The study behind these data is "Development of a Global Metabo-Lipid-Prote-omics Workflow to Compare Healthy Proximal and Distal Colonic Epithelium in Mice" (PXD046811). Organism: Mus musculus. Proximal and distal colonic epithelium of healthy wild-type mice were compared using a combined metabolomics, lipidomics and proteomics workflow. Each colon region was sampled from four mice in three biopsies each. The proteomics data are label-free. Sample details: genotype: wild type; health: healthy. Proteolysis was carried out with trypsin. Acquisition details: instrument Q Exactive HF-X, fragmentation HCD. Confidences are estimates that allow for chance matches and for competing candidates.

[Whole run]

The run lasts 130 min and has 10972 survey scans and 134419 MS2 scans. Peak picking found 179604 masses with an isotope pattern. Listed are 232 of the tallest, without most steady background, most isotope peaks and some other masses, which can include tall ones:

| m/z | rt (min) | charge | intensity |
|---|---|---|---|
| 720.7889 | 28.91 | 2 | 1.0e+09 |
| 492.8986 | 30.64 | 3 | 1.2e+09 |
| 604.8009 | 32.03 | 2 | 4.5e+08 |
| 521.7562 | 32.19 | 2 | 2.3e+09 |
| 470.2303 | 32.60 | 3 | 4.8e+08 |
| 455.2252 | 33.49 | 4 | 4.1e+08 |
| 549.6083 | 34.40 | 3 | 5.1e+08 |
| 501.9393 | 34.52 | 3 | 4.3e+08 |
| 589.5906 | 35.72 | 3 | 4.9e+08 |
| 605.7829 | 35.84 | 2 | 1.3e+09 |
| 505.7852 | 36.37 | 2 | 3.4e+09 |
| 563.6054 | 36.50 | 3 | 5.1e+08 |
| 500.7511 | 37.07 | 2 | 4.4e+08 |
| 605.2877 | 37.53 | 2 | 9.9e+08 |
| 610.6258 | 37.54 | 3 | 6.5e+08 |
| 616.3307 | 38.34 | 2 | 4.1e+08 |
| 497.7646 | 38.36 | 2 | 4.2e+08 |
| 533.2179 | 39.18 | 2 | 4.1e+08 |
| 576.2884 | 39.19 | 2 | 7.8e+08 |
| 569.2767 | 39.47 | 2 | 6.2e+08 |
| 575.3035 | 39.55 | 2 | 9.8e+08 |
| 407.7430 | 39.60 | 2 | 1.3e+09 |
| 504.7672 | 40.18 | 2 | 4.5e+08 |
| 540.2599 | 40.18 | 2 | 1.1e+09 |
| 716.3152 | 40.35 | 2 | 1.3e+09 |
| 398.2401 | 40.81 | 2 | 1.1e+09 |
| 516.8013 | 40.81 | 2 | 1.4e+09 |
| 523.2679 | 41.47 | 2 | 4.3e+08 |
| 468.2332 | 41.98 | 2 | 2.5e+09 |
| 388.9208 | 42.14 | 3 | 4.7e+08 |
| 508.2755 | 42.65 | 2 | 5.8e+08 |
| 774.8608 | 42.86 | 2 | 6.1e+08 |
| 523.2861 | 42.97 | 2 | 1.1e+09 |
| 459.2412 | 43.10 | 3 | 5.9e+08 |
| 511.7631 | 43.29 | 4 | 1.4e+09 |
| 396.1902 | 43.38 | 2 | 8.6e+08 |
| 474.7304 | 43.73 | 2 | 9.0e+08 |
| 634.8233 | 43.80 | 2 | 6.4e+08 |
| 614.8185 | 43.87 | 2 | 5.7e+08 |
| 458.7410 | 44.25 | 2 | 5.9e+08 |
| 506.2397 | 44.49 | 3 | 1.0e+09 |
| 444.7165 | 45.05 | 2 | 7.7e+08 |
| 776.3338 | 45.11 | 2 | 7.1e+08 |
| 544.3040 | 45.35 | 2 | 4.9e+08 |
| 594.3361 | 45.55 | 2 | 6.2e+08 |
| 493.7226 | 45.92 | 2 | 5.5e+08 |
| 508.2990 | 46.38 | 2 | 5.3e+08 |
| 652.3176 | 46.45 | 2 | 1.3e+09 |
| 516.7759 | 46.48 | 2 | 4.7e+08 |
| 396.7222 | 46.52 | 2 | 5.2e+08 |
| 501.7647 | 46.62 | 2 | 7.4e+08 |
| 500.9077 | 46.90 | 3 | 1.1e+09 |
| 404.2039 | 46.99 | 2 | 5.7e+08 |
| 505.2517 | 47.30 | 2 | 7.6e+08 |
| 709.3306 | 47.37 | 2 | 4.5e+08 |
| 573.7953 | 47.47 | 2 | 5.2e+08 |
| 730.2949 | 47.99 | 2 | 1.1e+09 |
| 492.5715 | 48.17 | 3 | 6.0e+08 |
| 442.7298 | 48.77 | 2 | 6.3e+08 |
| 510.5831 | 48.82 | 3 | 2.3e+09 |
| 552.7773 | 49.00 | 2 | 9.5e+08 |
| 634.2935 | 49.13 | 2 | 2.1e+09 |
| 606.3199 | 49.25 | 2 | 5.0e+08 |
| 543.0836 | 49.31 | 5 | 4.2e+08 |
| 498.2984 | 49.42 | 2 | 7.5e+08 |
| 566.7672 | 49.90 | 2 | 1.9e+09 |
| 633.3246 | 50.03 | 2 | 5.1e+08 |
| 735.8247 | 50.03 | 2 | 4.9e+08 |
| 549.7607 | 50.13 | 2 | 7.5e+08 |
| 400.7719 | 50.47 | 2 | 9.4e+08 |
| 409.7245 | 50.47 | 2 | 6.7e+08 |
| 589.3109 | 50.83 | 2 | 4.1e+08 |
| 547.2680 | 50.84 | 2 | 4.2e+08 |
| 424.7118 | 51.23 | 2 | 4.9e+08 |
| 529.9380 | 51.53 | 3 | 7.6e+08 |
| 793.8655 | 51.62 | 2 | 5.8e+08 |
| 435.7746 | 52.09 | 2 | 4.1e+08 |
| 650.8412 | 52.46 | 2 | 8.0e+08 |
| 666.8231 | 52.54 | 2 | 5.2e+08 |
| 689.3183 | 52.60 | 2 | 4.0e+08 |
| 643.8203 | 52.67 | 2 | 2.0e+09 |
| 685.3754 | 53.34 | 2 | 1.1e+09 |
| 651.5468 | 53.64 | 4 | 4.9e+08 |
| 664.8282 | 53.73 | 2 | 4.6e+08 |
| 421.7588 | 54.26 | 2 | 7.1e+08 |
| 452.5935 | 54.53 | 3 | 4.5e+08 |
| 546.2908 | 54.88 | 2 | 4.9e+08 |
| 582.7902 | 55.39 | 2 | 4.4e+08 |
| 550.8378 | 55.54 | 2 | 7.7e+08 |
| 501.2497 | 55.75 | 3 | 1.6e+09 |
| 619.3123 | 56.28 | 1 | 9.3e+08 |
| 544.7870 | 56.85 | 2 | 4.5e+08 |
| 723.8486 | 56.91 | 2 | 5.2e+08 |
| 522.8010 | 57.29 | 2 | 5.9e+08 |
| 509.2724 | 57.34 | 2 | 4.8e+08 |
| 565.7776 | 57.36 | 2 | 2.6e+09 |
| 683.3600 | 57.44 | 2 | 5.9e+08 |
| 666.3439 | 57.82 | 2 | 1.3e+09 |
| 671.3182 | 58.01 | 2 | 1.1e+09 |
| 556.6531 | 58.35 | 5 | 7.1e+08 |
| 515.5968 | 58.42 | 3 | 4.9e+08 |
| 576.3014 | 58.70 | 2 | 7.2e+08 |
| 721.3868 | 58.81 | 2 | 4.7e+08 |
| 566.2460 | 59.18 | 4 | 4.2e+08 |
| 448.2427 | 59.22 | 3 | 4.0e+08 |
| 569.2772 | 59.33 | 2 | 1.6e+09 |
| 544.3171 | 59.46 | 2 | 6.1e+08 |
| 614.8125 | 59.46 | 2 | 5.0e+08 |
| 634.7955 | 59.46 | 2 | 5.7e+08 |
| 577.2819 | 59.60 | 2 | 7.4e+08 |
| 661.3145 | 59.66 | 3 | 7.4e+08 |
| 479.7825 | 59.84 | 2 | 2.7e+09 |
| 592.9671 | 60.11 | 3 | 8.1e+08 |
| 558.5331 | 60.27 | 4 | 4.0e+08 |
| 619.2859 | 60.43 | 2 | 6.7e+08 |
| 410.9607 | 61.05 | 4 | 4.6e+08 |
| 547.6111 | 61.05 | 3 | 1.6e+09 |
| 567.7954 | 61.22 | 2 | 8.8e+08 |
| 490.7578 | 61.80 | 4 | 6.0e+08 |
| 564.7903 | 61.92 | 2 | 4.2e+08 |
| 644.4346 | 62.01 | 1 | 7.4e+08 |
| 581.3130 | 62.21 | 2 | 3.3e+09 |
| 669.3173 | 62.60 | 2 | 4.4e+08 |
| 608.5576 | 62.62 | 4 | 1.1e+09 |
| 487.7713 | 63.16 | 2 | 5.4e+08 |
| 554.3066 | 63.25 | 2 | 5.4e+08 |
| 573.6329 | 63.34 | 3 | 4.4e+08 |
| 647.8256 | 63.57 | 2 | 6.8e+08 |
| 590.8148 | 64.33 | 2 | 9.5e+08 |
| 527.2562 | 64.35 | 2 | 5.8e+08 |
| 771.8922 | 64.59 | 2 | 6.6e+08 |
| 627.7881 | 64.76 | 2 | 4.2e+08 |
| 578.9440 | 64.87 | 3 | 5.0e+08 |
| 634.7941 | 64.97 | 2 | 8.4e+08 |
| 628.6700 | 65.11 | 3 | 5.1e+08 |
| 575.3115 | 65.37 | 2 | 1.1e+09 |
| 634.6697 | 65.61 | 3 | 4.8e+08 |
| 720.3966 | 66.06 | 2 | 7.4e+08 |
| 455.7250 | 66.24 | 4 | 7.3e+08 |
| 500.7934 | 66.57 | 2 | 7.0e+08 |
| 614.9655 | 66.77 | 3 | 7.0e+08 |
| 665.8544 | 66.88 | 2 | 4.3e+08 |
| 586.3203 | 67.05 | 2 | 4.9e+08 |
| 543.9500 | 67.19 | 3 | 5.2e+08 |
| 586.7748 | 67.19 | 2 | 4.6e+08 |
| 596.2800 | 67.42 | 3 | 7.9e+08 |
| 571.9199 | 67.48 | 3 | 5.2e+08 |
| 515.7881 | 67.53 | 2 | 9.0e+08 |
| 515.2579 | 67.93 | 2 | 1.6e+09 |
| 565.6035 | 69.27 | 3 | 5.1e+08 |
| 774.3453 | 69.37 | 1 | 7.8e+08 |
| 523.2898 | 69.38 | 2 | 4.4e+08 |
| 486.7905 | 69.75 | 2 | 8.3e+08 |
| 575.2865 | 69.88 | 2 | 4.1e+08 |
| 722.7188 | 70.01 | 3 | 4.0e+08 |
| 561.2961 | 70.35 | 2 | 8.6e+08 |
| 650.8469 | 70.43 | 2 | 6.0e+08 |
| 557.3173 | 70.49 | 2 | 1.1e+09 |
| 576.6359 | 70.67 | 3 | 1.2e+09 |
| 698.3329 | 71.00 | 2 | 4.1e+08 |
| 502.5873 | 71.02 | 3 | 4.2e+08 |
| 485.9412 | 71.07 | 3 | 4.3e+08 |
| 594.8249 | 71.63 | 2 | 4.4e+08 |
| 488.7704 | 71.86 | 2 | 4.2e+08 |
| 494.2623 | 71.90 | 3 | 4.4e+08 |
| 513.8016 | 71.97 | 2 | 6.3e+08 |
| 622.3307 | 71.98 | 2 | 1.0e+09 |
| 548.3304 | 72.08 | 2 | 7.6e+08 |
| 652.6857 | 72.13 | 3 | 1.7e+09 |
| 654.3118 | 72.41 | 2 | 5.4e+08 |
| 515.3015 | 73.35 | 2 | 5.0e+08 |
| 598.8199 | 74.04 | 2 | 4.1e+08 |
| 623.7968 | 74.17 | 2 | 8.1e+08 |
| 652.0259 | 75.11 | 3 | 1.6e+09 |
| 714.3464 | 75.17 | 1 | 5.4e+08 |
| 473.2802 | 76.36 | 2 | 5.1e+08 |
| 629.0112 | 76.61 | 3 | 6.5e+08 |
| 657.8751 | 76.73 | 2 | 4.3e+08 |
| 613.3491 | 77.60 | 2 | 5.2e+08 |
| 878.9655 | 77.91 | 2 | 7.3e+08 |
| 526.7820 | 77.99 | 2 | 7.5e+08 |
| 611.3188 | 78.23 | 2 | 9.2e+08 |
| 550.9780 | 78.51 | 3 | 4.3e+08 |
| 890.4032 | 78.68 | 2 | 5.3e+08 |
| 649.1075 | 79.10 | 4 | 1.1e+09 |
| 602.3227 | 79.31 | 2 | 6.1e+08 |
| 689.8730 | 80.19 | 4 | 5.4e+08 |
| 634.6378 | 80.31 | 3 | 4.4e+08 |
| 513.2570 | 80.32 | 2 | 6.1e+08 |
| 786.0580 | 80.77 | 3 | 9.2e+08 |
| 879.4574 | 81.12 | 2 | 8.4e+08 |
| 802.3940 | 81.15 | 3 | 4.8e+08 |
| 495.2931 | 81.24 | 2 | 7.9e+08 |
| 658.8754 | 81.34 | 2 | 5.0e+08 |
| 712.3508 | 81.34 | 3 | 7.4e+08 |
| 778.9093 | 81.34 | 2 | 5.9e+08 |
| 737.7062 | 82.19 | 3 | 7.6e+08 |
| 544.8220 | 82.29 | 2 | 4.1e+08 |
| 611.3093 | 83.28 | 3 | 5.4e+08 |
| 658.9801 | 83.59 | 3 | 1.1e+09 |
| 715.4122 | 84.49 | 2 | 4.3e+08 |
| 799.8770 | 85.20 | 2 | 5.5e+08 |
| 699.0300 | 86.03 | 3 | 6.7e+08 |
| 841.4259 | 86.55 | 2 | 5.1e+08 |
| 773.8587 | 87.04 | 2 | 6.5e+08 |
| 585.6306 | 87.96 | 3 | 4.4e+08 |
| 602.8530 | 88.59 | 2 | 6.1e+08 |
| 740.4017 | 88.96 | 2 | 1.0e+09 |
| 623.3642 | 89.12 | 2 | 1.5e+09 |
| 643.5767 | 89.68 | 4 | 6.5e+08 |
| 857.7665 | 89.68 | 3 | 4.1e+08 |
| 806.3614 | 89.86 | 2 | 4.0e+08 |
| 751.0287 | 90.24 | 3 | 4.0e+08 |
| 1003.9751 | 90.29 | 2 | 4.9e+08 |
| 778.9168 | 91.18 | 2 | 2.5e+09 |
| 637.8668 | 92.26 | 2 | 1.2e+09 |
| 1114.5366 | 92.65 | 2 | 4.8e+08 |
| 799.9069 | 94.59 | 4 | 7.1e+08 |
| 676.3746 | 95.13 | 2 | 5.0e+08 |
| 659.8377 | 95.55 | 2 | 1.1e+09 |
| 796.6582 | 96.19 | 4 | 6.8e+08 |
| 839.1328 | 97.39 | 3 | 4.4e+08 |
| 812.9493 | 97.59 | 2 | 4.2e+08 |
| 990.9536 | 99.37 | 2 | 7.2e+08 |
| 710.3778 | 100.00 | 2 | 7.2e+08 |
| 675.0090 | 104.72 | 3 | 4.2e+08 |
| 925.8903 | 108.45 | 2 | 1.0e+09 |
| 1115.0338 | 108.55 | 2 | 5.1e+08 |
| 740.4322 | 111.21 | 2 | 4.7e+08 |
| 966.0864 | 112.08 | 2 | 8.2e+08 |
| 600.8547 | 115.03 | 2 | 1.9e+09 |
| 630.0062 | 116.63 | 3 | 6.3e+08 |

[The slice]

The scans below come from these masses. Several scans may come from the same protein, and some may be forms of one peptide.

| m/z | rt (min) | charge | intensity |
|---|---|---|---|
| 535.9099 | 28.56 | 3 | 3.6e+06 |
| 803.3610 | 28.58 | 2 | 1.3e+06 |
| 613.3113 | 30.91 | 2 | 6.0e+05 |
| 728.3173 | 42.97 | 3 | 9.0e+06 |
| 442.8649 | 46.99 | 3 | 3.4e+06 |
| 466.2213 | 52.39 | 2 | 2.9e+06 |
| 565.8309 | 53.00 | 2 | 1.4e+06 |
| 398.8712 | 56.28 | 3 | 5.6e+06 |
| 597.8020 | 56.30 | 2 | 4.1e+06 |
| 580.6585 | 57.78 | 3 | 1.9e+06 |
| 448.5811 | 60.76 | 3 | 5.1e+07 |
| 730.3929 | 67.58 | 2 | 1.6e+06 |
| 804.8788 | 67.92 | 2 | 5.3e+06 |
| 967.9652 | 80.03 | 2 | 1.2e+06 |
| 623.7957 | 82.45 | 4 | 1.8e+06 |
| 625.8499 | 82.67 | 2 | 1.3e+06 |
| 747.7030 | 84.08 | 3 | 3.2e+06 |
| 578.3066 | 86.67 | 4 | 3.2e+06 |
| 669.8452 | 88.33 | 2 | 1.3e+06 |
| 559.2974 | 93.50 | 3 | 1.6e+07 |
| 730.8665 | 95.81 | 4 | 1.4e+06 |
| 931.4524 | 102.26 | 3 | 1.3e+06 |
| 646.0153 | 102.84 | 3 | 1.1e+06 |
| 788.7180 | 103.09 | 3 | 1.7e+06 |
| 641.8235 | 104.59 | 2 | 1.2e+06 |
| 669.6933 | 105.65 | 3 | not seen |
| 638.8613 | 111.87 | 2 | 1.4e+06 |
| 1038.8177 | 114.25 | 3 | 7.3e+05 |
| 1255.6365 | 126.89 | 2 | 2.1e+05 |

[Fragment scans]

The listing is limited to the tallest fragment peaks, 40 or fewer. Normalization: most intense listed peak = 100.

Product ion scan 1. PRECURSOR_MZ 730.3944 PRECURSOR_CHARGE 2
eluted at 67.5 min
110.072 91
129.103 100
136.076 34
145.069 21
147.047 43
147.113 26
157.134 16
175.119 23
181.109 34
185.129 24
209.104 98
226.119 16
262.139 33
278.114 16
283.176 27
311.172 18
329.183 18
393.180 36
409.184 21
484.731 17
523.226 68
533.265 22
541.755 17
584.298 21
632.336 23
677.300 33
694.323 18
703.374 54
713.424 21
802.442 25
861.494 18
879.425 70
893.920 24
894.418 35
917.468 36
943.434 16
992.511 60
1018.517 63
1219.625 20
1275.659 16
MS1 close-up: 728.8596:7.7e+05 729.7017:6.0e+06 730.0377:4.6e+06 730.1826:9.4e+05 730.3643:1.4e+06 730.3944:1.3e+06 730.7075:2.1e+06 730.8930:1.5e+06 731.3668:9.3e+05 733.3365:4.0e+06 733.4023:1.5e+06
Annotation: 175.119 [y1 +R]; 533.265 [y4 +ETQ]; 632.336 [y5 +V]; 703.374 [y6 +A]; 802.442 [y7 +V]; 917.468 [y8 +D]; 1018.517 [y9 +T]; 1275.659 [y12 +GSL]; 185.129 [b2 +LA]; 329.183 [b4 +GS]; 311.172 [b4-H2O]; 157.134 [a2]
Candidate peptides:
* LAGSLTDVAVETQR (very high, 99%)
Probable co-eluting peptide: HAAENPGKYNILGTNTIMDK (3+), giving 147.113 [y1]; 209.104 [b2]; 262.139 [y2]; 393.180 [y3]; 409.184 [b4]; 523.226 [b5]; 677.300 [b7]; 879.425 [y8]; 992.511 [y9]

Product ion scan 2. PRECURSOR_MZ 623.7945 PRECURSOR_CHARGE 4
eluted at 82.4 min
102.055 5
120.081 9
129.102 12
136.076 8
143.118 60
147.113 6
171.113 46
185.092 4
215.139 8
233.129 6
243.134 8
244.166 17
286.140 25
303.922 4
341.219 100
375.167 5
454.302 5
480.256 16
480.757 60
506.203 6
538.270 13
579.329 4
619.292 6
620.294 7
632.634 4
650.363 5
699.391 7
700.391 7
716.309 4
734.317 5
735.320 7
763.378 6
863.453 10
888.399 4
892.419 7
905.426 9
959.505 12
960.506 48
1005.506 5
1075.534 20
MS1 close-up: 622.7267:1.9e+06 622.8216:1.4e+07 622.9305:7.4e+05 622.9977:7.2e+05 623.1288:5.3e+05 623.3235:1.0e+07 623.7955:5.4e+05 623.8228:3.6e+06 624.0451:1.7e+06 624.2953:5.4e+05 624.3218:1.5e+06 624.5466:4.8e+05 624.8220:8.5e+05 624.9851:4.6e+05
Annotation: 579.329 [y4]; 650.363 [y5 +A]; 716.309 [b6]; 619.292 [prec-H2O^4+]; 102.055 [Imm-E]; 120.081 [Imm-F]; 136.076 [Imm-Y]
Candidate peptides:
* TADHQYMEGFKYELEAFKER (low, 60%)
* something else (low, 40%)
Probable co-eluting peptide: GLDPYNMLPPK (2+), giving 147.113 [y1]; 171.113 [b2]; 244.166 [y2]; 286.140 [b3]; 341.219 [y3]; 454.302 [y4]; 699.391 [y6]; 959.505 [y8]

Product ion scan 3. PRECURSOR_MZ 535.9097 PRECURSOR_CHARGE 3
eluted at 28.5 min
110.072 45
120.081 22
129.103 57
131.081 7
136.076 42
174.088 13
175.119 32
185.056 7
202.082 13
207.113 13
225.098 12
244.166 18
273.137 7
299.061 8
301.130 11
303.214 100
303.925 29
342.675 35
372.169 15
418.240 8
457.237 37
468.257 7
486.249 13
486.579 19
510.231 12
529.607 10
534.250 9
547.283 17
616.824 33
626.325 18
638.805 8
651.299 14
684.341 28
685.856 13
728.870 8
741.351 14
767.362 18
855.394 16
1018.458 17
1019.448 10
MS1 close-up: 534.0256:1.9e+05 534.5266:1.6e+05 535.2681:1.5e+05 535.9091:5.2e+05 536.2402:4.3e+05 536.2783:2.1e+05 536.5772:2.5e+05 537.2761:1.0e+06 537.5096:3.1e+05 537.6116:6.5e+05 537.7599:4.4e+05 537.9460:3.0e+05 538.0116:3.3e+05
Annotation: 244.166 [y2 +PK]; 468.257 [y4 +SH]; 626.325 [y6 +GT]; 741.351 [y7 +D]; 855.394 [y8 +N]; 1018.458 [y9 +Y]; 202.082 [b2 +NS]; 129.103 [y1-H2O]; 185.056 [b2-NH3]; 174.088 [a2]; 110.072 [Imm-H]; 136.076 [Imm-Y]
Candidate peptides:
* NSEGTVYNDGTSHPK (very high, 99%)

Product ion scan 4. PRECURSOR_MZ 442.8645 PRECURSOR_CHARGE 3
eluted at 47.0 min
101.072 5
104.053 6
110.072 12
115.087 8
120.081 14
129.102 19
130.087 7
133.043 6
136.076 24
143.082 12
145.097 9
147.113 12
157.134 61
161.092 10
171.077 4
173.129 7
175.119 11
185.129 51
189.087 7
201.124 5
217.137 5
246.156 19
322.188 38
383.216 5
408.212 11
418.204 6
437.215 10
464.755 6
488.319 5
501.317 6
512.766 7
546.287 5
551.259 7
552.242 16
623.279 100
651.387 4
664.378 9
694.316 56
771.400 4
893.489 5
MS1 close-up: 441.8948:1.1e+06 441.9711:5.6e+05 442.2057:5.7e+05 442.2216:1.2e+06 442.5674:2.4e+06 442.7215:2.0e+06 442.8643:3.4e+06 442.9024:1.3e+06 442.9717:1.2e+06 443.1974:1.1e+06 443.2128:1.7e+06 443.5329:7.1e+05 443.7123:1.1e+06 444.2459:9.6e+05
Annotation: 147.113 [y1 +K]; 129.102 [y1-H2O]; 130.087 [y1-NH3]; 145.097 [a2]; 101.072 [Imm-Q]; 104.053 [Imm-M]; 110.072 [Imm-H]; 120.081 [Imm-F]; 136.076 [Imm-Y]
Candidate peptides:
* TADHQYMEGFK (low, 60%)
* something else (low, 40%)

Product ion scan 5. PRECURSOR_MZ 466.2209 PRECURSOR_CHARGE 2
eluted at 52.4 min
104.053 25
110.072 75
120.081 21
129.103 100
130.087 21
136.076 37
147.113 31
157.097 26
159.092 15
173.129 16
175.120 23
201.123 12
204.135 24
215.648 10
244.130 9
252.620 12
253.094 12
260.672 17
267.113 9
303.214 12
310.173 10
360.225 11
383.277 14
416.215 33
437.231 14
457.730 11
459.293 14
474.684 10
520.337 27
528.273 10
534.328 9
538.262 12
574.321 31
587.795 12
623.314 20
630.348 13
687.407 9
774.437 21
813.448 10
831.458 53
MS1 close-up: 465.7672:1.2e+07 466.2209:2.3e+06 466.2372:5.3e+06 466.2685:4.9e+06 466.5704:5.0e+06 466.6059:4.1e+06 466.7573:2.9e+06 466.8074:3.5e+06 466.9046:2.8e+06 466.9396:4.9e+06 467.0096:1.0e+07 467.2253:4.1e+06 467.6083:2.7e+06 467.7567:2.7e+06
Annotation: 147.113 [y1 +K]; 310.173 [y2 +Y]; 528.273 [y4 +AF]; 129.103 [y1-H2O]; 130.087 [y1-NH3]; 104.053 [Imm-M]; 120.081 [Imm-F]; 136.076 [Imm-Y]
Candidate peptides:
* SGMQAFYK (high, 90%)
Probable co-eluting peptide: VGSLDVNVK (2+), giving 157.097 [b2]; 244.130 [b3]; 360.225 [y3]; 459.293 [y4]; 574.321 [y5]; 687.407 [y6]; 774.437 [y7]; 831.458 [y8]

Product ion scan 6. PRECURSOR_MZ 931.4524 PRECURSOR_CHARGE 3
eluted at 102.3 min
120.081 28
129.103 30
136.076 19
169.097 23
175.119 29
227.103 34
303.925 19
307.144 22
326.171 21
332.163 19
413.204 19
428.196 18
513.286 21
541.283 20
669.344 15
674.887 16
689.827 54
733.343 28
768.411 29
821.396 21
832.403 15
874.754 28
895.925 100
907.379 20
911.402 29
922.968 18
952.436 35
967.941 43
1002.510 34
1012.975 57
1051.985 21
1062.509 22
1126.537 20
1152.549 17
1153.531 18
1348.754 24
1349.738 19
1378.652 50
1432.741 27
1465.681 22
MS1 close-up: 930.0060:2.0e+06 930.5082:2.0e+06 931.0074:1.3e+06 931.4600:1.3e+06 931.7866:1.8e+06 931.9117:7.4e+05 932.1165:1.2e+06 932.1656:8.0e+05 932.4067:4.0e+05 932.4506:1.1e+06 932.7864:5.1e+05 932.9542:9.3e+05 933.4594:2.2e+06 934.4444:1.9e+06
Annotation: 175.119 [y1 +R]; 821.396 [y7]; 952.436 [y8 +M]; 1152.549 [y10 +SI]; 1378.652 [y12 +PE]; 689.827 [y12^2+]; 1465.681 [y13 +S]; 733.343 [y13^2+]; 895.925 [y16^2+ +PEV]; 1012.975 [y18^2+ +YA]; 1062.509 [y19^2+ +V]; 1126.537 [y20^2+ +Q]; 874.754 [y23^3+ +PC(+57.02)L]; 428.196 [b4]; 541.283 [b5 +L]; 669.344 [b6 +Q]; 768.411 [b7 +V]; 1002.510 [b9 +YA]; 513.286 [a5]; 169.097 [int(AP)]; 227.103 [int(PE)]; 326.171 [int(PEV)]; 332.163 [int(YAP)]; 413.204 [int(PEVS)]; 136.076 [Imm-Y]
Candidate peptides:
* LGPC(+57.02)LQVYAPEVSPESIMEC(+57.02)ATGKR (high, 90%)

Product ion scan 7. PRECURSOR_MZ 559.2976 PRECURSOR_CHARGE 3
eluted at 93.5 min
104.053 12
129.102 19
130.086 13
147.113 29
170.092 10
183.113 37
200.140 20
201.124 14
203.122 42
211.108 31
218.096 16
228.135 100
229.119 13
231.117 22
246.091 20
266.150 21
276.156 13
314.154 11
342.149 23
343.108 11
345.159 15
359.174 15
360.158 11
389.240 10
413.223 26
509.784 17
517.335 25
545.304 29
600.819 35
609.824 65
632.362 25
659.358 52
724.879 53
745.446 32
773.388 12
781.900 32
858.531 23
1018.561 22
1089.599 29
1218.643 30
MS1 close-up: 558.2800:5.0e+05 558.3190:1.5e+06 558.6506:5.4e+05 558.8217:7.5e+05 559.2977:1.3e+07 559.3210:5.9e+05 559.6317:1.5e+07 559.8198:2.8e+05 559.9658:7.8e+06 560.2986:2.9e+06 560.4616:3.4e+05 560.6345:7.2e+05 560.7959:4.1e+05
Annotation: 147.113 [y1 +K]; 276.156 [y2 +E]; 389.240 [y3 +L]; 517.335 [y4 +K]; 632.362 [y5 +D]; 745.446 [y6 +L]; 858.531 [y7 +L]; 1018.561 [y8 +C(+57.02)]; 509.784 [y8^2+]; 1089.599 [y9 +A]; 545.304 [y9^2+]; 1218.643 [y10 +E]; 609.824 [y10^2+]; 659.358 [y11^2+ +V]; 724.879 [y12^2+ +M]; 781.900 [y13^2+ +N]; 228.135 [b2 +LN]; 359.174 [b3 +M]; 129.102 [y1-H2O]; 130.086 [y1-NH3]; 600.819 [y10-H2O^2+]; 773.388 [y13-NH3^2+]; 211.108 [b2-NH3]; 342.149 [b3-NH3]; 200.140 [a2]; 201.124 [int(VE-CO)]; 203.122 [int(MV-CO)]; 218.096 [int(NM-CO)]; 229.119 [int(VE)]; 231.117 [int(MV)]; 246.091 [int(NM)]; 345.159 [int(NMV)]; 360.158 [int(MVE)]; 104.053 [Imm-M]
Candidate peptides:
* LNMVEAC(+57.02)LLDKLEK (very high, 99%)

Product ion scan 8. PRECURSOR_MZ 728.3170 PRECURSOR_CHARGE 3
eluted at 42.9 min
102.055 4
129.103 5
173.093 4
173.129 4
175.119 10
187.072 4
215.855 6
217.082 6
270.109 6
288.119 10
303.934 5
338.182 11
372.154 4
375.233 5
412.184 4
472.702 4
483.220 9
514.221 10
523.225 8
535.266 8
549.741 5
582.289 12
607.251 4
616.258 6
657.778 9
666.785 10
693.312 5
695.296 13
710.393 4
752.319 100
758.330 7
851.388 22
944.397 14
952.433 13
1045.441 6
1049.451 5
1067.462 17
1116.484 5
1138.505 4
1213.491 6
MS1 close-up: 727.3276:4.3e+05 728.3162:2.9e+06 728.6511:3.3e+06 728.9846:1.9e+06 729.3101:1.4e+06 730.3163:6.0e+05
Annotation: 175.119 [y1 +R]; 375.233 [y3 +SL]; 535.266 [y4 +C(+57.02)]; 695.296 [y5 +C(+57.02)]; 752.319 [y6 +G]; 851.388 [y7 +V]; 952.433 [y8 +T]; 1067.462 [y9 +D]; 1138.505 [y10 +A]; 372.154 [b4]; 758.330 [b7 +KEE]; 944.397 [b9 +GE]; 472.702 [b9^2+]; 1045.441 [b10 +T]; 523.225 [b10^2+]; 1116.484 [b11 +A]; 616.258 [b12^2+ +D]; 666.785 [b13^2+ +T]; 1049.451 [y9-H2O]; 483.220 [b5-NH3]; 514.221 [b10-H2O^2+]; 549.741 [b11-H2O^2+]; 1213.491 [b12-H2O]; 607.251 [b12-H2O^2+]; 657.778 [b13-H2O^2+]; 173.093 [int(TA)]; 187.072 [int(EG)]; 217.082 [int(DT)]; 270.109 [int(GET-H2O)]; 288.119 [int(GET)]; 102.055 [Imm-E]
Candidate peptides:
* AGNEKEEGETADTVGC(+57.02)C(+57.02)SLR (very high, 99%)

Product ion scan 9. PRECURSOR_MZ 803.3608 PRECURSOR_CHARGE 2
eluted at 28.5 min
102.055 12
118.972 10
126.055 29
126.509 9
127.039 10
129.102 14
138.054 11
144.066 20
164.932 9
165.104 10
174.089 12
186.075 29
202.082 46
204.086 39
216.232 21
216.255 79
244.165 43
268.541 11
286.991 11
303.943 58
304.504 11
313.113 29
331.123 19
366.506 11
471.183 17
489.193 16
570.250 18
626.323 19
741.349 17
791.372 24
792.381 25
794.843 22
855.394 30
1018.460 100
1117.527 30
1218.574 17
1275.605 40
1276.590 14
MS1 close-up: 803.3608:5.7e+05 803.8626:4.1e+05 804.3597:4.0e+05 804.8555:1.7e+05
Same neutral mass as scan 3, at another charge and at about the same time. Recurring here: that scan's b2, y2, y6, y7, y8 and y9.
Annotation: 244.165 [y2 +PK]; 626.323 [y6]; 741.349 [y7 +D]; 855.394 [y8 +N]; 1018.460 [y9 +Y]; 1117.527 [y10 +V]; 1218.574 [y11 +T]; 1275.605 [y12 +G]; 202.082 [b2 +NS]; 331.123 [b3 +E]; 489.193 [b5 +GT]; 129.102 [y1-H2O]; 313.113 [b3-H2O]; 471.183 [b5-H2O]; 570.250 [b6-H2O]; 174.089 [a2]; 794.843 [prec-NH3^2+]; 102.055 [Imm-E]
Candidate peptides:
* NSEGTVYNDGTSHPK (very high, 99%)

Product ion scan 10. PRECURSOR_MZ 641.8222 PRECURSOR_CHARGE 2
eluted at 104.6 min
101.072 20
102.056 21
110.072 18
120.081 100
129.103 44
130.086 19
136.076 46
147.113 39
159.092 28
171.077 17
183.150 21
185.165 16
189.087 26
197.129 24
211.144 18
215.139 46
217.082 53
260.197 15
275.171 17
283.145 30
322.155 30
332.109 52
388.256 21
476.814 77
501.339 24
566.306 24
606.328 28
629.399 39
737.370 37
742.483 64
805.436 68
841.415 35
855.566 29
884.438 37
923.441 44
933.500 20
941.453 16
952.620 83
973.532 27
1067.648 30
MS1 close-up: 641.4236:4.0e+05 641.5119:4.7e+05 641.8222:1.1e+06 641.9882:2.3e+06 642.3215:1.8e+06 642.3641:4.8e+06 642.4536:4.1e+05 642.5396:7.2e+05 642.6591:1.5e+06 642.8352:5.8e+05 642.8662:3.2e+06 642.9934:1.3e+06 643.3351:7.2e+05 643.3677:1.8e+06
Annotation: 805.436 [y6]; 933.500 [y7 +Q]; 322.155 [a2]; 101.072 [Imm-Q]; 120.081 [Imm-F]; 136.076 [Imm-Y]; 159.092 [Imm-W]
Candidate peptides:
* WYQPWSFLR (moderate, 75%)
* something else (very low, 25%)
Probable co-eluting peptide: TDDPLLQLLQK (2+), giving 147.113 [y1]; 217.082 [b2]; 275.171 [y2]; 332.109 [b3]; 388.256 [y3]; 501.339 [y4]; 629.399 [y5]; 742.483 [y6]; 855.566 [y7]; 952.620 [y8]; 1067.648 [y9]

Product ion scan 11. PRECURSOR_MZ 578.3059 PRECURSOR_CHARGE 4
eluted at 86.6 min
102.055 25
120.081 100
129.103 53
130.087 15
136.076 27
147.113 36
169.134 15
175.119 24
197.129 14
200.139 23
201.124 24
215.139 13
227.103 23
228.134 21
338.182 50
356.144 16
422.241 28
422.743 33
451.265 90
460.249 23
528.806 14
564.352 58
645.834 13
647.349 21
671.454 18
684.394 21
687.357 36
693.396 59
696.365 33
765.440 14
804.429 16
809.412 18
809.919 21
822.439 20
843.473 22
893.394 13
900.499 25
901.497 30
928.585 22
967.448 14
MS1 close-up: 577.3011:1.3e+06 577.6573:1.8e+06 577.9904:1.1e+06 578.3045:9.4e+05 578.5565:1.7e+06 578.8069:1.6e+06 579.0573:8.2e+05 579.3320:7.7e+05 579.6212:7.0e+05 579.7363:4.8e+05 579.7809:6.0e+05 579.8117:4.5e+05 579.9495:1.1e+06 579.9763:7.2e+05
Annotation: 175.119 [y1 +R]; 338.182 [y2 +Y]; 451.265 [y3 +L]; 564.352 [y4 +L]; 693.396 [y5 +E]; 822.439 [y6 +E]; 460.249 [y7^2+ +P]; 893.394 [b7]; 645.834 [b11^2+]; 696.365 [b12^2+ +T]; 809.412 [b14^2+ +PE]; 804.429 [y6-H2O]; 687.357 [b12-H2O^2+]; 197.129 [int(LT-H2O)]; 215.139 [int(LT)]; 227.103 [int(PE)]; 356.144 [int(PEE)]; 102.055 [Imm-E]; 136.076 [Imm-Y]; 809.919 [b14^2+ M+1]
Candidate peptides:
* TYRLDEDGKVLTPEELLYR (very high, 99%)

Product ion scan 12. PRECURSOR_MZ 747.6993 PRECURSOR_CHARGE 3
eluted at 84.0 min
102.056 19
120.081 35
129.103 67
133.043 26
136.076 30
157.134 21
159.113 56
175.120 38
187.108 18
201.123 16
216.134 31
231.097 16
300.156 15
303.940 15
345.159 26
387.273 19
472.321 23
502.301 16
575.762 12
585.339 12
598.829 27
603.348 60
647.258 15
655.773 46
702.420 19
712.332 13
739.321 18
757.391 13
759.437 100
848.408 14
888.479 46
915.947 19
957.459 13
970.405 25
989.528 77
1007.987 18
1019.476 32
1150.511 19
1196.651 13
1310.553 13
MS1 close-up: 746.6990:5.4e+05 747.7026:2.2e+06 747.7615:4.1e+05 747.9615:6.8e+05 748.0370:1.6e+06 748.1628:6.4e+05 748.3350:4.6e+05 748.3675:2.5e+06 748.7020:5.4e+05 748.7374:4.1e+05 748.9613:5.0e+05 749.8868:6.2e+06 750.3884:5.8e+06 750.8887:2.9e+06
Annotation: 175.120 [y1 +R]; 387.273 [y3 +LV]; 502.301 [y4 +D]; 603.348 [y5 +T]; 702.420 [y6 +V]; 759.437 [y7 +G]; 888.479 [y8 +E]; 989.528 [y9 +T]; 216.134 [b2 +SK]; 585.339 [y5-H2O]; 159.113 [int(SV-CO)]; 187.108 [int(SV)]; 201.123 [int(SI)]; 231.097 [int(TE)]; 102.056 [Imm-E]; 136.076 [Imm-Y]
Candidate peptides:
* SKEYSIAGDDSVTEGVTDLVR (high, 90%)

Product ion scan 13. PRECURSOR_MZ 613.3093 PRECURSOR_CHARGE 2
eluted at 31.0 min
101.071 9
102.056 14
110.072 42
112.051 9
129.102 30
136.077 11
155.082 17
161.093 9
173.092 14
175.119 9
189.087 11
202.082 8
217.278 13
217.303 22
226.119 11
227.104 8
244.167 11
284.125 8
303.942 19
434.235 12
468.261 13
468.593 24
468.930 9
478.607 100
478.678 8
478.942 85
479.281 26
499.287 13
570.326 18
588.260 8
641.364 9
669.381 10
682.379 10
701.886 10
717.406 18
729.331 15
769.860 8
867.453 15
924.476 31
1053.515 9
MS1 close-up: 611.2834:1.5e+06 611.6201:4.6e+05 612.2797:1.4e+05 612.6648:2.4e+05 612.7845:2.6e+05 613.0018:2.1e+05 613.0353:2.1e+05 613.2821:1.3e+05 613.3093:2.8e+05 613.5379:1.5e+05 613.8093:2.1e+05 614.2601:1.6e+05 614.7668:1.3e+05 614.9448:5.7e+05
Annotation: 244.167 [y2 +PK]; 499.287 [y5 +GPT]; 570.326 [y6 +A]; 641.364 [y7 +A]; 867.453 [y9 +PE]; 434.235 [y9^2+]; 924.476 [y10 +G]; 1053.515 [y11 +E]; 173.092 [b2 +AT]; 129.102 [y1-H2O]; 155.082 [b2-H2O]; 284.125 [b3-H2O]; 226.119 [int(AGP)]; 102.056 [Imm-E]
Candidate peptides:
* ATEGPEAAGPTPK (very high, 99%)

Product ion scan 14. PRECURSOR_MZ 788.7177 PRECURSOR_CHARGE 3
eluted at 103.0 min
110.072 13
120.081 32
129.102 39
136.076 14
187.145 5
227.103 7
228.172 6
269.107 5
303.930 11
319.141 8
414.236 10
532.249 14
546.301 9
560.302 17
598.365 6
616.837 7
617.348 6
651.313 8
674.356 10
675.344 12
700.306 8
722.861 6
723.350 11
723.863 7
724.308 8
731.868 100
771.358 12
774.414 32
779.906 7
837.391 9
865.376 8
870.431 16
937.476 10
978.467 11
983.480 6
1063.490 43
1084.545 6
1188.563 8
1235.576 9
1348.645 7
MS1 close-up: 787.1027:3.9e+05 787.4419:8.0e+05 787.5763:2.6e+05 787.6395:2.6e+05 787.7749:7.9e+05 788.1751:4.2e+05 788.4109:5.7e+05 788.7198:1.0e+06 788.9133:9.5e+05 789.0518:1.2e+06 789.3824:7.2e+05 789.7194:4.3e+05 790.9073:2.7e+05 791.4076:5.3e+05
Annotation: 319.141 [y5^2+]; 724.308 [y6 +S]; 837.391 [y7 +L]; 1063.490 [y9 +PE]; 532.249 [y9^2+]; 269.107 [b2 +MH]; 771.358 [b7]; 870.431 [b8 +V]; 1188.563 [b11 +FGN]; 129.102 [y1-H2O]; 110.072 [Imm-H]; 120.081 [Imm-F]
Candidate peptides:
* MHAINGFVFGNLPELSMC(+57.02)AQK (high, 90%)

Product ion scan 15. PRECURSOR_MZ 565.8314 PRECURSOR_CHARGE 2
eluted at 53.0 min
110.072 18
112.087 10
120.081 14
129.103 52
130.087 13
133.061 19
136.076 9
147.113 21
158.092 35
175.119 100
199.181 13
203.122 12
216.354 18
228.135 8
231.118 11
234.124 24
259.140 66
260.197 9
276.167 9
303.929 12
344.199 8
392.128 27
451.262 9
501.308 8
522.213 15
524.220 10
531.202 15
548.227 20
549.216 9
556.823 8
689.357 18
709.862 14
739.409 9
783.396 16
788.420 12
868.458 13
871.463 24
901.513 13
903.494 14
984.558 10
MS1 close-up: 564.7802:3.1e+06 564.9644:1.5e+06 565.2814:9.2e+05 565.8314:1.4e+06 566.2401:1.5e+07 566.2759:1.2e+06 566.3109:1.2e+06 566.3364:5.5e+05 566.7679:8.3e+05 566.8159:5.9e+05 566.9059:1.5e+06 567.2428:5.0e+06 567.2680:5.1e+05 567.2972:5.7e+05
Annotation: 147.113 [y1 +K]; 260.197 [y2 +L]; 871.463 [b8]; 984.558 [b9 +L]; 129.103 [y1-H2O]; 130.087 [y1-NH3]; 783.396 [b7-NH3]; 556.823 [prec-H2O^2+]; 112.087 [Imm-R-NH3]
Candidate peptides:
* ISRQSIDALK (low, 60%)
* KVERQTELK (very low, 10%)
* something else (very low, 30%)
The fragments do not clearly separate these candidates.

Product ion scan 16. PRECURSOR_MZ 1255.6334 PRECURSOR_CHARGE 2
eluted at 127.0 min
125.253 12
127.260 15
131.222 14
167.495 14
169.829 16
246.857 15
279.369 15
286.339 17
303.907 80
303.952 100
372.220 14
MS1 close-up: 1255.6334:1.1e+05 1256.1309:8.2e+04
Annotation: 372.220 [y3 +PQK]
Candidate peptides:
* GHHTDVANIFPATFVTAEMVPQK (low, 60%)
* something else (low, 40%)

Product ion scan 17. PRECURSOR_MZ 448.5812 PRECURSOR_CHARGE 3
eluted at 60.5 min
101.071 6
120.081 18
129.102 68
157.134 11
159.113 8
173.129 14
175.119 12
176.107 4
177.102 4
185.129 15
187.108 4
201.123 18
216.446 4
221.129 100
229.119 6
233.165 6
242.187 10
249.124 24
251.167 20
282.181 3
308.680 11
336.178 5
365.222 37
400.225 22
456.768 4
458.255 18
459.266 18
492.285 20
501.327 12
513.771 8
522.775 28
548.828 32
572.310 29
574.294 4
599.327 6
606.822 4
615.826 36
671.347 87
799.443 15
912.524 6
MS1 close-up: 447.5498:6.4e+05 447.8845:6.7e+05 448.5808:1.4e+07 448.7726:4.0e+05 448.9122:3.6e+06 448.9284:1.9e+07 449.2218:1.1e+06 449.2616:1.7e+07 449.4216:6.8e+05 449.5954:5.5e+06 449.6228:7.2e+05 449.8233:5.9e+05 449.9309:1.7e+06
Annotation: 175.119 [y1 +R]; 615.826 [y11^2+]; 229.119 [b2 +ID]; 799.443 [b7]; 400.225 [b7^2+]; 912.524 [b8 +L]; 456.768 [b8^2+]; 492.285 [b9^2+ +A]; 606.822 [y11-H2O^2+]; 201.123 [a2]; 101.071 [Imm-Q]
Candidate peptides:
* IDAKKDQLADAR (low, 55%)
* something else (low, 45%)

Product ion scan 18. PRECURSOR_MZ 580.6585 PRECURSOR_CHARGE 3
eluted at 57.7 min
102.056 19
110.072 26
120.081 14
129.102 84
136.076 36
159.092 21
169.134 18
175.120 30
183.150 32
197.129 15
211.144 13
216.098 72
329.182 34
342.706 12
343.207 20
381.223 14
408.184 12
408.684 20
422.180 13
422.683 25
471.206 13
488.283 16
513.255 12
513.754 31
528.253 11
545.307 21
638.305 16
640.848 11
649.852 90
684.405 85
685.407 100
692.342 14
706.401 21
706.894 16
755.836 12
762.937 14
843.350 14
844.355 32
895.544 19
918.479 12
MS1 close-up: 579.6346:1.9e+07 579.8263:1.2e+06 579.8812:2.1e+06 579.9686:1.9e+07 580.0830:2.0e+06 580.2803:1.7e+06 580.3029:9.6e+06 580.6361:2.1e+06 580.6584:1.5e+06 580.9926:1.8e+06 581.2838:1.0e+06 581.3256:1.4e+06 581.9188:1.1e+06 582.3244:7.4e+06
Annotation: 381.223 [y3 +PHK]; 649.852 [y11^2+]; 706.401 [y12^2+ +I]; 762.937 [y13^2+ +I]; 216.098 [b2 +TN]; 329.182 [b3 +I]; 129.102 [y1-H2O]; 640.848 [y11-H2O^2+]; 102.056 [Imm-E]; 110.072 [Imm-H]
Candidate peptides:
* TNIIPVIEDARHPHK (high, 90%)

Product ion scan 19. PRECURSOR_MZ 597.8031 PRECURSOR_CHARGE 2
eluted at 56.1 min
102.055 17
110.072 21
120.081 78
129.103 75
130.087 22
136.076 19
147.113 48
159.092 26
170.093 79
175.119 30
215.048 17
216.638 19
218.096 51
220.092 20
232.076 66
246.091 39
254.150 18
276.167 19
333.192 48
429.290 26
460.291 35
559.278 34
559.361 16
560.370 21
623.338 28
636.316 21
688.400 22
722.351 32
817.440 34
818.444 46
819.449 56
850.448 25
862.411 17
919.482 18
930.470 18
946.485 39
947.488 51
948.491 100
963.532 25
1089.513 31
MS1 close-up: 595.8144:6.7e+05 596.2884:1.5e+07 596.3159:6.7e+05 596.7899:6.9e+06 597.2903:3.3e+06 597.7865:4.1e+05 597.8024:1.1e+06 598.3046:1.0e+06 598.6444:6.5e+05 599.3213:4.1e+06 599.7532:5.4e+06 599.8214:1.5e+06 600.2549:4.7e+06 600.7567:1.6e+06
Annotation: 147.113 [y1 +K]; 333.192 [y2 +W]; 722.351 [y5 +YPE]; 850.448 [y6 +K]; 963.532 [y7 +I]; 232.076 [b2 +AC(+57.02)]; 636.316 [b5 +IKY]; 862.411 [b7 +PE]; 129.103 [y1-H2O]; 130.087 [y1-NH3]; 102.055 [Imm-E]; 136.076 [Imm-Y]; 159.092 [Imm-W]
Candidate peptides:
* AC(+57.02)IKYPEWK (very high, 99%)

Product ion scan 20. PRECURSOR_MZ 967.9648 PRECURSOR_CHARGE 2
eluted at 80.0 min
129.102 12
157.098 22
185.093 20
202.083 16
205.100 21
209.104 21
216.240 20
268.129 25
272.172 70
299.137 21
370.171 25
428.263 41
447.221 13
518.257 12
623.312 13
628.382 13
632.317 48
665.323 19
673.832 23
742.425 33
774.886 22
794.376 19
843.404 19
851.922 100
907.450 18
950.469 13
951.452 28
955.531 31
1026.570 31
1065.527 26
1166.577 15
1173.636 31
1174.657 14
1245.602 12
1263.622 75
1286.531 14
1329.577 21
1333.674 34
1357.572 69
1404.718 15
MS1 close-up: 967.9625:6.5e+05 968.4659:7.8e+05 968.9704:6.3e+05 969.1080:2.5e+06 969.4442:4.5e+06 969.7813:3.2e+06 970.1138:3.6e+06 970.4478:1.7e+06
Annotation: 272.172 [y2 +PR]; 428.263 [y4 +GV]; 628.382 [y6 +SI]; 742.425 [y7 +N]; 955.531 [y9 +NV]; 1026.570 [y10 +A]; 1173.636 [y11 +F]; 1333.674 [y12 +C(+57.02)]; 1404.718 [y13 +A]; 851.922 [y16^2+ +PSN]; 843.404 [y16-NH3^2+]; 205.100 [a2]; 129.102 [int(GV-CO)]; 157.098 [int(GV)]; 185.093 [int(PS)]; 202.083 [int(SN)]; 299.137 [int(PSN)]; 370.171 [int(PSNA)]
Candidate peptides:
* TMPSNAC(+57.02)FANVNSIGVPR (very high, 99%)

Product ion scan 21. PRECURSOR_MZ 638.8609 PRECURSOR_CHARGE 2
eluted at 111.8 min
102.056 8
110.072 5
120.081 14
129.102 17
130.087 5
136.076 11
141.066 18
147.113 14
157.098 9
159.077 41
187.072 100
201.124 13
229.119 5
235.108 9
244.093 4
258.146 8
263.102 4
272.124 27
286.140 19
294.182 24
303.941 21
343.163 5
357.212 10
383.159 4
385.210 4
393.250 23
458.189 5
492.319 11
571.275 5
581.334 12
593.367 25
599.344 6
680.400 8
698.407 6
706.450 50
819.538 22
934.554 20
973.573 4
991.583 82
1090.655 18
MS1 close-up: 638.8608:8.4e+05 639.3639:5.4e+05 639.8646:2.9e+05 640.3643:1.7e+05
Annotation: 147.113 [y1 +K]; 294.182 [y2 +F]; 393.250 [y3 +V]; 492.319 [y4 +V]; 593.367 [y5 +T]; 706.450 [y6 +L]; 819.538 [y7 +I]; 934.554 [y8 +D]; 991.583 [y9 +G]; 1090.655 [y10 +V]; 187.072 [b2 +GE]; 286.140 [b3 +V]; 343.163 [b4 +G]; 458.189 [b5 +D]; 571.275 [b6 +I]; 129.102 [y1-H2O]; 130.087 [y1-NH3]; 973.573 [y9-H2O]; 159.077 [a2]; 258.146 [a3]; 157.098 [int(VG)]; 201.124 [int(TV)]; 229.119 [int(EV)]; 272.124 [int(VGD)]; 385.210 [int(VGDI)]; 102.056 [Imm-E]; 120.081 [Imm-F]
Candidate peptides:
* GEVGDILTVVFK (very high, 99%)

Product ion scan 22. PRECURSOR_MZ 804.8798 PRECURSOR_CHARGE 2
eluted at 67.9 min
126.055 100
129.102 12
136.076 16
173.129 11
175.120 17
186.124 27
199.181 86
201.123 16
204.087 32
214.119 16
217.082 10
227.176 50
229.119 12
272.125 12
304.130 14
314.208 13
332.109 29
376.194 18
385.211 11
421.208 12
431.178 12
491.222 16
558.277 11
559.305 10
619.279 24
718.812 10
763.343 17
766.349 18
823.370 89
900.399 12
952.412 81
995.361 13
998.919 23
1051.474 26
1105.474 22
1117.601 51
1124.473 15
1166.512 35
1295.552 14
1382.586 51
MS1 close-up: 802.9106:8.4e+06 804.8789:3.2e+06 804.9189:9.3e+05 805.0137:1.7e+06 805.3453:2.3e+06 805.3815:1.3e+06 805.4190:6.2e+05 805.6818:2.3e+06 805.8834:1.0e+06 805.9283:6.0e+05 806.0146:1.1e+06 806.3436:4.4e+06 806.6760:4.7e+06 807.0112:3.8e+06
Annotation: 175.120 [y1 +R]; 376.194 [y3 +SN]; 491.222 [y4 +D]; 619.279 [y5 +Q]; 766.349 [y6 +F]; 823.370 [y7 +G]; 952.412 [y8 +E]; 1051.474 [y9 +V]; 1166.512 [y10 +D]; 1295.552 [y11 +E]; 1382.586 [y12 +S]; 227.176 [b2 +LL]; 314.208 [b3 +S]; 558.277 [b5 +ED]; 199.181 [a2]; 173.129 [int(LS-CO)]; 201.123 [int(LS)]; 217.082 [int(SE)]; 229.119 [int(VE)]; 332.109 [int(SED)]; 431.178 [int(SEDV)]
Candidate peptides:
* LLSEDVEGFQDSNR (very high, 99%)

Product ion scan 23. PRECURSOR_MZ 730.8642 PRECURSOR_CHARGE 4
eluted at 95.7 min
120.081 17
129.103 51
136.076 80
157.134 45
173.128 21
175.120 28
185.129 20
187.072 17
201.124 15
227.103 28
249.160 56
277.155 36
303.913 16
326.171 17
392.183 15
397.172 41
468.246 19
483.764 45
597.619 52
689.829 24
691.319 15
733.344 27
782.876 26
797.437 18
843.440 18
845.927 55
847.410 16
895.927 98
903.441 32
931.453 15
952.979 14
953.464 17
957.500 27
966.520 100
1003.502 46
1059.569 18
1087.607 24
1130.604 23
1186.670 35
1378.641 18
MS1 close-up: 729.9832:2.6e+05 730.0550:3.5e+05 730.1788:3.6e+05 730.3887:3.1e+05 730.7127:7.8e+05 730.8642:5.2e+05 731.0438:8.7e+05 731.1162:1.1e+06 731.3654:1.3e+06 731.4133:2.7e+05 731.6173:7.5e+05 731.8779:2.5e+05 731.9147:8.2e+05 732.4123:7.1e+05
Relative to scan 6, this peptide measures about 128.09 Da heavier. Shared peaks include that scan's y1, y12, y12^2+, y13^2+ and y16^2+. Shifted by that mass: that scan's b6 to 797.437 (b7 here), b9 to 1130.604 (b10 here).
Annotation: 175.120 [y1 +R]; 1378.641 [y12]; 689.829 [y12^2+]; 733.344 [y13^2+ +S]; 782.876 [y14^2+ +V]; 847.410 [y15^2+ +E]; 895.927 [y16^2+ +P]; 597.619 [y16^3+]; 931.453 [y17^2+ +A]; 797.437 [b7]; 1059.569 [b9 +VY]; 1130.604 [b10 +A]; 326.171 [int(PEV)]; 136.076 [Imm-Y]
Candidate peptides:
* KLGPC(+57.02)LQVYAPEVSPESIMEC(+57.02)ATGKR (high, 90%)

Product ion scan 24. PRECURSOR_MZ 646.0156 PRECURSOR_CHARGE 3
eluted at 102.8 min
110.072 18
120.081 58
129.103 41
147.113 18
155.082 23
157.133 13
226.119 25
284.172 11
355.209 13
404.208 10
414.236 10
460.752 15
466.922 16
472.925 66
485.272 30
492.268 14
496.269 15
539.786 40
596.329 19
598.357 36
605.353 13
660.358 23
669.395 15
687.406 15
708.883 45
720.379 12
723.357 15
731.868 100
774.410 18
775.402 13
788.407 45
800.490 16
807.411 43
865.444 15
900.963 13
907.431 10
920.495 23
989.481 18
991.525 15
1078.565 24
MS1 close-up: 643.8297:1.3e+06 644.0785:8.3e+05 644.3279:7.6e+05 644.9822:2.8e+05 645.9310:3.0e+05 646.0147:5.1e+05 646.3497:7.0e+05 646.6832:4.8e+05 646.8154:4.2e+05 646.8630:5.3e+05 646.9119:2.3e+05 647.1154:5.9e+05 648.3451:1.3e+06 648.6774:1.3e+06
Annotation: 147.113 [y1 +K]; 989.481 [y9]; 687.406 [b7]; 800.490 [b8 +L]; 129.103 [y1-H2O]; 669.395 [b7-H2O]; 120.081 [Imm-F]
Candidate peptides:
* KSGITSLLFGEDDLEALK (low, 60%)
* something else (low, 40%)

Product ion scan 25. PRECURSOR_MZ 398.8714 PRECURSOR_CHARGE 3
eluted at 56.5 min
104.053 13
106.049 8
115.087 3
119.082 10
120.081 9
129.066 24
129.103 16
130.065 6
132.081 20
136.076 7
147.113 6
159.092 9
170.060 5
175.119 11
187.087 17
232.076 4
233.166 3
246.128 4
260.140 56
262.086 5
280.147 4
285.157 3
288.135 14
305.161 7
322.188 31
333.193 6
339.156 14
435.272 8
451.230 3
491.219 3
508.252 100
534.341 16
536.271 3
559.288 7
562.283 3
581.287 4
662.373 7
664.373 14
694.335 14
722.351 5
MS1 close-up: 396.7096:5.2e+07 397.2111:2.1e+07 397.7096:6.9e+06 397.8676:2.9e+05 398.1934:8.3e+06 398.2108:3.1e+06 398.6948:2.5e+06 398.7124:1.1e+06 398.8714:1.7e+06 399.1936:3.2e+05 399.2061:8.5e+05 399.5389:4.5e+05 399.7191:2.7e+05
The same neutral mass as scan 19, in a different charge state and at about the same time. Recurring here: scan 19's b2, y1, y2 and y5.
Annotation: 147.113 [y1 +K]; 333.193 [y2 +W]; 559.288 [y4 +PE]; 280.147 [y4^2+]; 722.351 [y5 +Y]; 562.283 [y8^2+ +C(+57.02)IK]; 232.076 [b2 +AC(+57.02)]; 129.103 [y1-H2O]; 136.076 [Imm-Y]; 159.092 [Imm-W]
Candidate peptides:
* AC(+57.02)IKYPEWK (high, 90%)

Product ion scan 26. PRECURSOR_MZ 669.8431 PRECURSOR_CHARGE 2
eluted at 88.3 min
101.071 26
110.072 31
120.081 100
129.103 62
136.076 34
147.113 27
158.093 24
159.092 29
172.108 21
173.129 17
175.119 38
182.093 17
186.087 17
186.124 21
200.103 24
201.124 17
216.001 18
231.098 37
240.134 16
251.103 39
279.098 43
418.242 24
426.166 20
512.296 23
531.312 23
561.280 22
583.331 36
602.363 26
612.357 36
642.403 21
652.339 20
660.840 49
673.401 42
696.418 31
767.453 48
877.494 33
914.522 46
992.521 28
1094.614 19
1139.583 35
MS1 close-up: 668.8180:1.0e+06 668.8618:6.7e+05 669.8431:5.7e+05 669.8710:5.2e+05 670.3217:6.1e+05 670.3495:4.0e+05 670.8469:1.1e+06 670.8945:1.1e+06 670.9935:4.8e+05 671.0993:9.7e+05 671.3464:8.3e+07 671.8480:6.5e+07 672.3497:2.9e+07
Annotation: 175.119 [y1 +R]; 418.242 [y4 +GVS]; 602.363 [y6 +AL]; 673.401 [y7 +A]; 877.494 [y9 +GF]; 992.521 [y10 +D]; 1139.583 [y11 +F]; 200.103 [b2 +QA]; 158.093 [y1-NH3]; 182.093 [b2-H2O]; 101.071 [a1]; 172.108 [a2]; 660.840 [prec-H2O^2+]; 120.081 [Imm-F]
Candidate peptides:
* QAFDGFAALGVSR (very high, 99%)

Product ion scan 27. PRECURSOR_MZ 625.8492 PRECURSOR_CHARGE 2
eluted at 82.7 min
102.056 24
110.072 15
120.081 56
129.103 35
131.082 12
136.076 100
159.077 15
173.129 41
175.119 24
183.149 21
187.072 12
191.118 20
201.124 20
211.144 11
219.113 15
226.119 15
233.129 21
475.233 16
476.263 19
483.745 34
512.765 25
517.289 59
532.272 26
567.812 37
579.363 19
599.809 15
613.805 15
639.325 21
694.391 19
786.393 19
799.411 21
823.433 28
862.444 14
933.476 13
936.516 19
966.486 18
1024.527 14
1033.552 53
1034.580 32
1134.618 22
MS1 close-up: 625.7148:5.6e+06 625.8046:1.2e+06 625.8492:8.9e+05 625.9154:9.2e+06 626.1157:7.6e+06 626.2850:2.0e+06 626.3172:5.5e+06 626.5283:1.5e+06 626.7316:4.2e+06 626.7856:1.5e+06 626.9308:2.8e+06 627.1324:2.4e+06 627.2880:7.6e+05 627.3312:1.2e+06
Annotation: 175.119 [y1 +R]; 799.411 [y6]; 1024.527 [y8 +PQ]; 512.765 [y8^2+]; 120.081 [Imm-F]; 136.076 [Imm-Y]
Candidate peptides:
* ILPQYIFNSR (low, 45%)
* something else (low, 55%)

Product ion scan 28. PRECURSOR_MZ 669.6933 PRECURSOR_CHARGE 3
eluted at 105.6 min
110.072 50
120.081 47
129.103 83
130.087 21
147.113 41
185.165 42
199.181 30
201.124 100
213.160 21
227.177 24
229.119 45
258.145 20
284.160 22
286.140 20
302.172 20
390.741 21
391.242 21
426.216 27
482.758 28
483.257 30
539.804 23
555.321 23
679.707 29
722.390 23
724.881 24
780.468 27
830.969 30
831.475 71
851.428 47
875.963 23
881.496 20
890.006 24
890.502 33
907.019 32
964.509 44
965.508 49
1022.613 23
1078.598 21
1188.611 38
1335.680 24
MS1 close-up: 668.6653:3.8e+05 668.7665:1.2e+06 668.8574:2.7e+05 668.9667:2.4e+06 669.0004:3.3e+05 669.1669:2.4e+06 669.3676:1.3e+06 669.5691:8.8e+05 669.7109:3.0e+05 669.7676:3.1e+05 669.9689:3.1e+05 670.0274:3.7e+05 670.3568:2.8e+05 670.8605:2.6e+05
Annotation: 147.113 [y1 +K]; 1188.611 [y11]; 1335.680 [y12 +F]; 724.881 [y13^2+ +L]; 258.145 [b3 +SGI]; 129.103 [y1-H2O]; 130.087 [y1-NH3]; 201.124 [y2-NH3]; 284.160 [int(ITS-H2O)]; 302.172 [int(ITS)]; 120.081 [Imm-F]
Candidate peptides:
* SGITSLLFGEDDLEALKAK (high, 90%)

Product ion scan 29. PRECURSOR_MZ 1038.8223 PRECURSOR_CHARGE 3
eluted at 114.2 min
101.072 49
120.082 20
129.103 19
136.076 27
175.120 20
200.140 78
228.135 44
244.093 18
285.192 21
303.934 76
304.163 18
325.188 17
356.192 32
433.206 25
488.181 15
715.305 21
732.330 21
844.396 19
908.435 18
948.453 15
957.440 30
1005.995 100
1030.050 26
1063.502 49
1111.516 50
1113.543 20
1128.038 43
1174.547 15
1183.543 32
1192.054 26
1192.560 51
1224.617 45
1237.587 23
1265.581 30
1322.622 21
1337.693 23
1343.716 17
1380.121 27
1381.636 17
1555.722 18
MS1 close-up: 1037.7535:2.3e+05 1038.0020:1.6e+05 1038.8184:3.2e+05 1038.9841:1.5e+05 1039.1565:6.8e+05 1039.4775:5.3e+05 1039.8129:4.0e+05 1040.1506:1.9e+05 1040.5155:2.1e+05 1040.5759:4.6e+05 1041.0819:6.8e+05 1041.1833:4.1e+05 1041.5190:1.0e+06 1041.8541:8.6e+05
Annotation: 175.120 [y1 +R]; 304.163 [y2 +E]; 433.206 [y3 +E]; 948.453 [y7]; 1111.516 [y8 +Y]; 1224.617 [y9 +I]; 1337.693 [y10 +I]; 1005.995 [y16^2+]; 1063.502 [y17^2+ +D]; 1128.038 [y18^2+ +E]; 1192.054 [y19^2+ +Q]; 1265.581 [y20^2+ +F]; 1322.622 [y21^2+ +N]; 1380.121 [y22^2+ +D]; 228.135 [b2 +NL]; 356.192 [b3 +Q]; 732.330 [b6 +DNF]; 1183.543 [y19-NH3^2+]; 715.305 [b6-NH3]; 200.140 [a2]; 244.093 [int(QD)]; 325.188 [int(PVQ)]; 101.072 [Imm-Q]; 120.082 [Imm-F]; 136.076 [Imm-Y]; 1192.560 [y19^2+ M+1]
Candidate peptides:
* NLQDNFQEDPVQMSMIIYNC(+57.02)LKEER (very high, 99%)

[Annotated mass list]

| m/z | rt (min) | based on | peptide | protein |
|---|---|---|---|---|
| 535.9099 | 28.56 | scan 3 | NSEGTVYNDGTSHPK | Heph |
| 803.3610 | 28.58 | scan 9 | NSEGTVYNDGTSHPK | Heph |
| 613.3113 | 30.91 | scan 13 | ATEGPEAAGPTPK | a variant or close relative of Ehbp1l1 |
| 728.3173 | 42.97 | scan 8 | AGNEKEEGETADTVGC(+57.02)C(+57.02)SLR | Top1 |
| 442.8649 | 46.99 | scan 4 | TADHQYMEGFK (uncertain) | Cdc37, if the peptide is right |
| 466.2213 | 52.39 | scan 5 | SGMQAFYK | Heph |
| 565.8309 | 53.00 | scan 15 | ISRQSIDALK (uncertain) | Eif5b, if the peptide is right |
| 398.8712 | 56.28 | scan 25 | AC(+57.02)IKYPEWK | Stard10 |
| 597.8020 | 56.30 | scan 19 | AC(+57.02)IKYPEWK | Stard10 |
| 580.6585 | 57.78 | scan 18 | TNIIPVIEDARHPHK | Fbl |
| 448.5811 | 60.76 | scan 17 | IDAKKDQLADAR (uncertain) | Top1, if the peptide is right |
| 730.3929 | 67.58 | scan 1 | LAGSLTDVAVETQR | Sgsm3 |
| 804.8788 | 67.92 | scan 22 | LLSEDVEGFQDSNR | Heph |
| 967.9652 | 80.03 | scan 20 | TMPSNAC(+57.02)FANVNSIGVPR | Sgsm3 |
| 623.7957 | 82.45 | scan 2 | TADHQYMEGFKYELEAFKER (uncertain) | Cdc37, if the peptide is right |
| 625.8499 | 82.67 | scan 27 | ILPQYIFNSR (only a guess) | Eif5b, if the peptide is right |
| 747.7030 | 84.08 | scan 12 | SKEYSIAGDDSVTEGVTDLVR | Sgsm3 |
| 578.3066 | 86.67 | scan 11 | TYRLDEDGKVLTPEELLYR | Sgsm3 |
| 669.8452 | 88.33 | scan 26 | QAFDGFAALGVSR | Ehbp1l1 |
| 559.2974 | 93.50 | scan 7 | LNMVEAC(+57.02)LLDKLEK | Ifi30 |
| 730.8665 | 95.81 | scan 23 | KLGPC(+57.02)LQVYAPEVSPESIMEC(+57.02)ATGKR | Ifi30 |
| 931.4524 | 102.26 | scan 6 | LGPC(+57.02)LQVYAPEVSPESIMEC(+57.02)ATGKR | Ifi30 |
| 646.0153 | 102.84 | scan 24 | KSGITSLLFGEDDLEALK (uncertain) | Sgsm3, if the peptide is right |
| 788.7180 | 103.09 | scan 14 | MHAINGFVFGNLPELSMC(+57.02)AQK | Heph |
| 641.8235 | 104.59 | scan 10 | WYQPWSFLR (uncertain) | Sgsm3, if the peptide is right |
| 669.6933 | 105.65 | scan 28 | SGITSLLFGEDDLEALKAK | Sgsm3 |
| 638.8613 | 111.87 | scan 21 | GEVGDILTVVFK | Heph |
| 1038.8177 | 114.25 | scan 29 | NLQDNFQEDPVQMSMIIYNC(+57.02)LKEER | Stat1 |
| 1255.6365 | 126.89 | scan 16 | GHHTDVANIFPATFVTAEMVPQK (uncertain) | Heph, if the peptide is right |

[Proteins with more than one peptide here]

- Scans 1, 11, 12, 20 and 28: 5 peptides of Small G protein signaling modulator 3 (Sgsm3, Q8VCZ6). These scans cover residues 166-183, 357-370, 406-424, 541-561 and 616-634 of its 750 residues. Scans 10 and 24 may belong here too.
- Scans 3, 5, 9, 14, 21 and 22: 5 peptides of Hephaestin (Heph, Q9Z0Z4). These scans cover residues 268-288, 355-362, 492-506, 605-618 and 815-826 of its 1157 residues. Scan 16 may belong here too.
- Scans 6, 7 and 23: 3 peptides of Gamma-interferon-inducible lysosomal thiol reductase (Ifi30, Q9ESY9). These scans cover residues 123-136 and 155-180 of its 248 residues.
- Scans 13 and 26: 2 peptides of EH domain-binding protein 1-like protein 1 (Ehbp1l1, Q99MS7) or of its close relatives.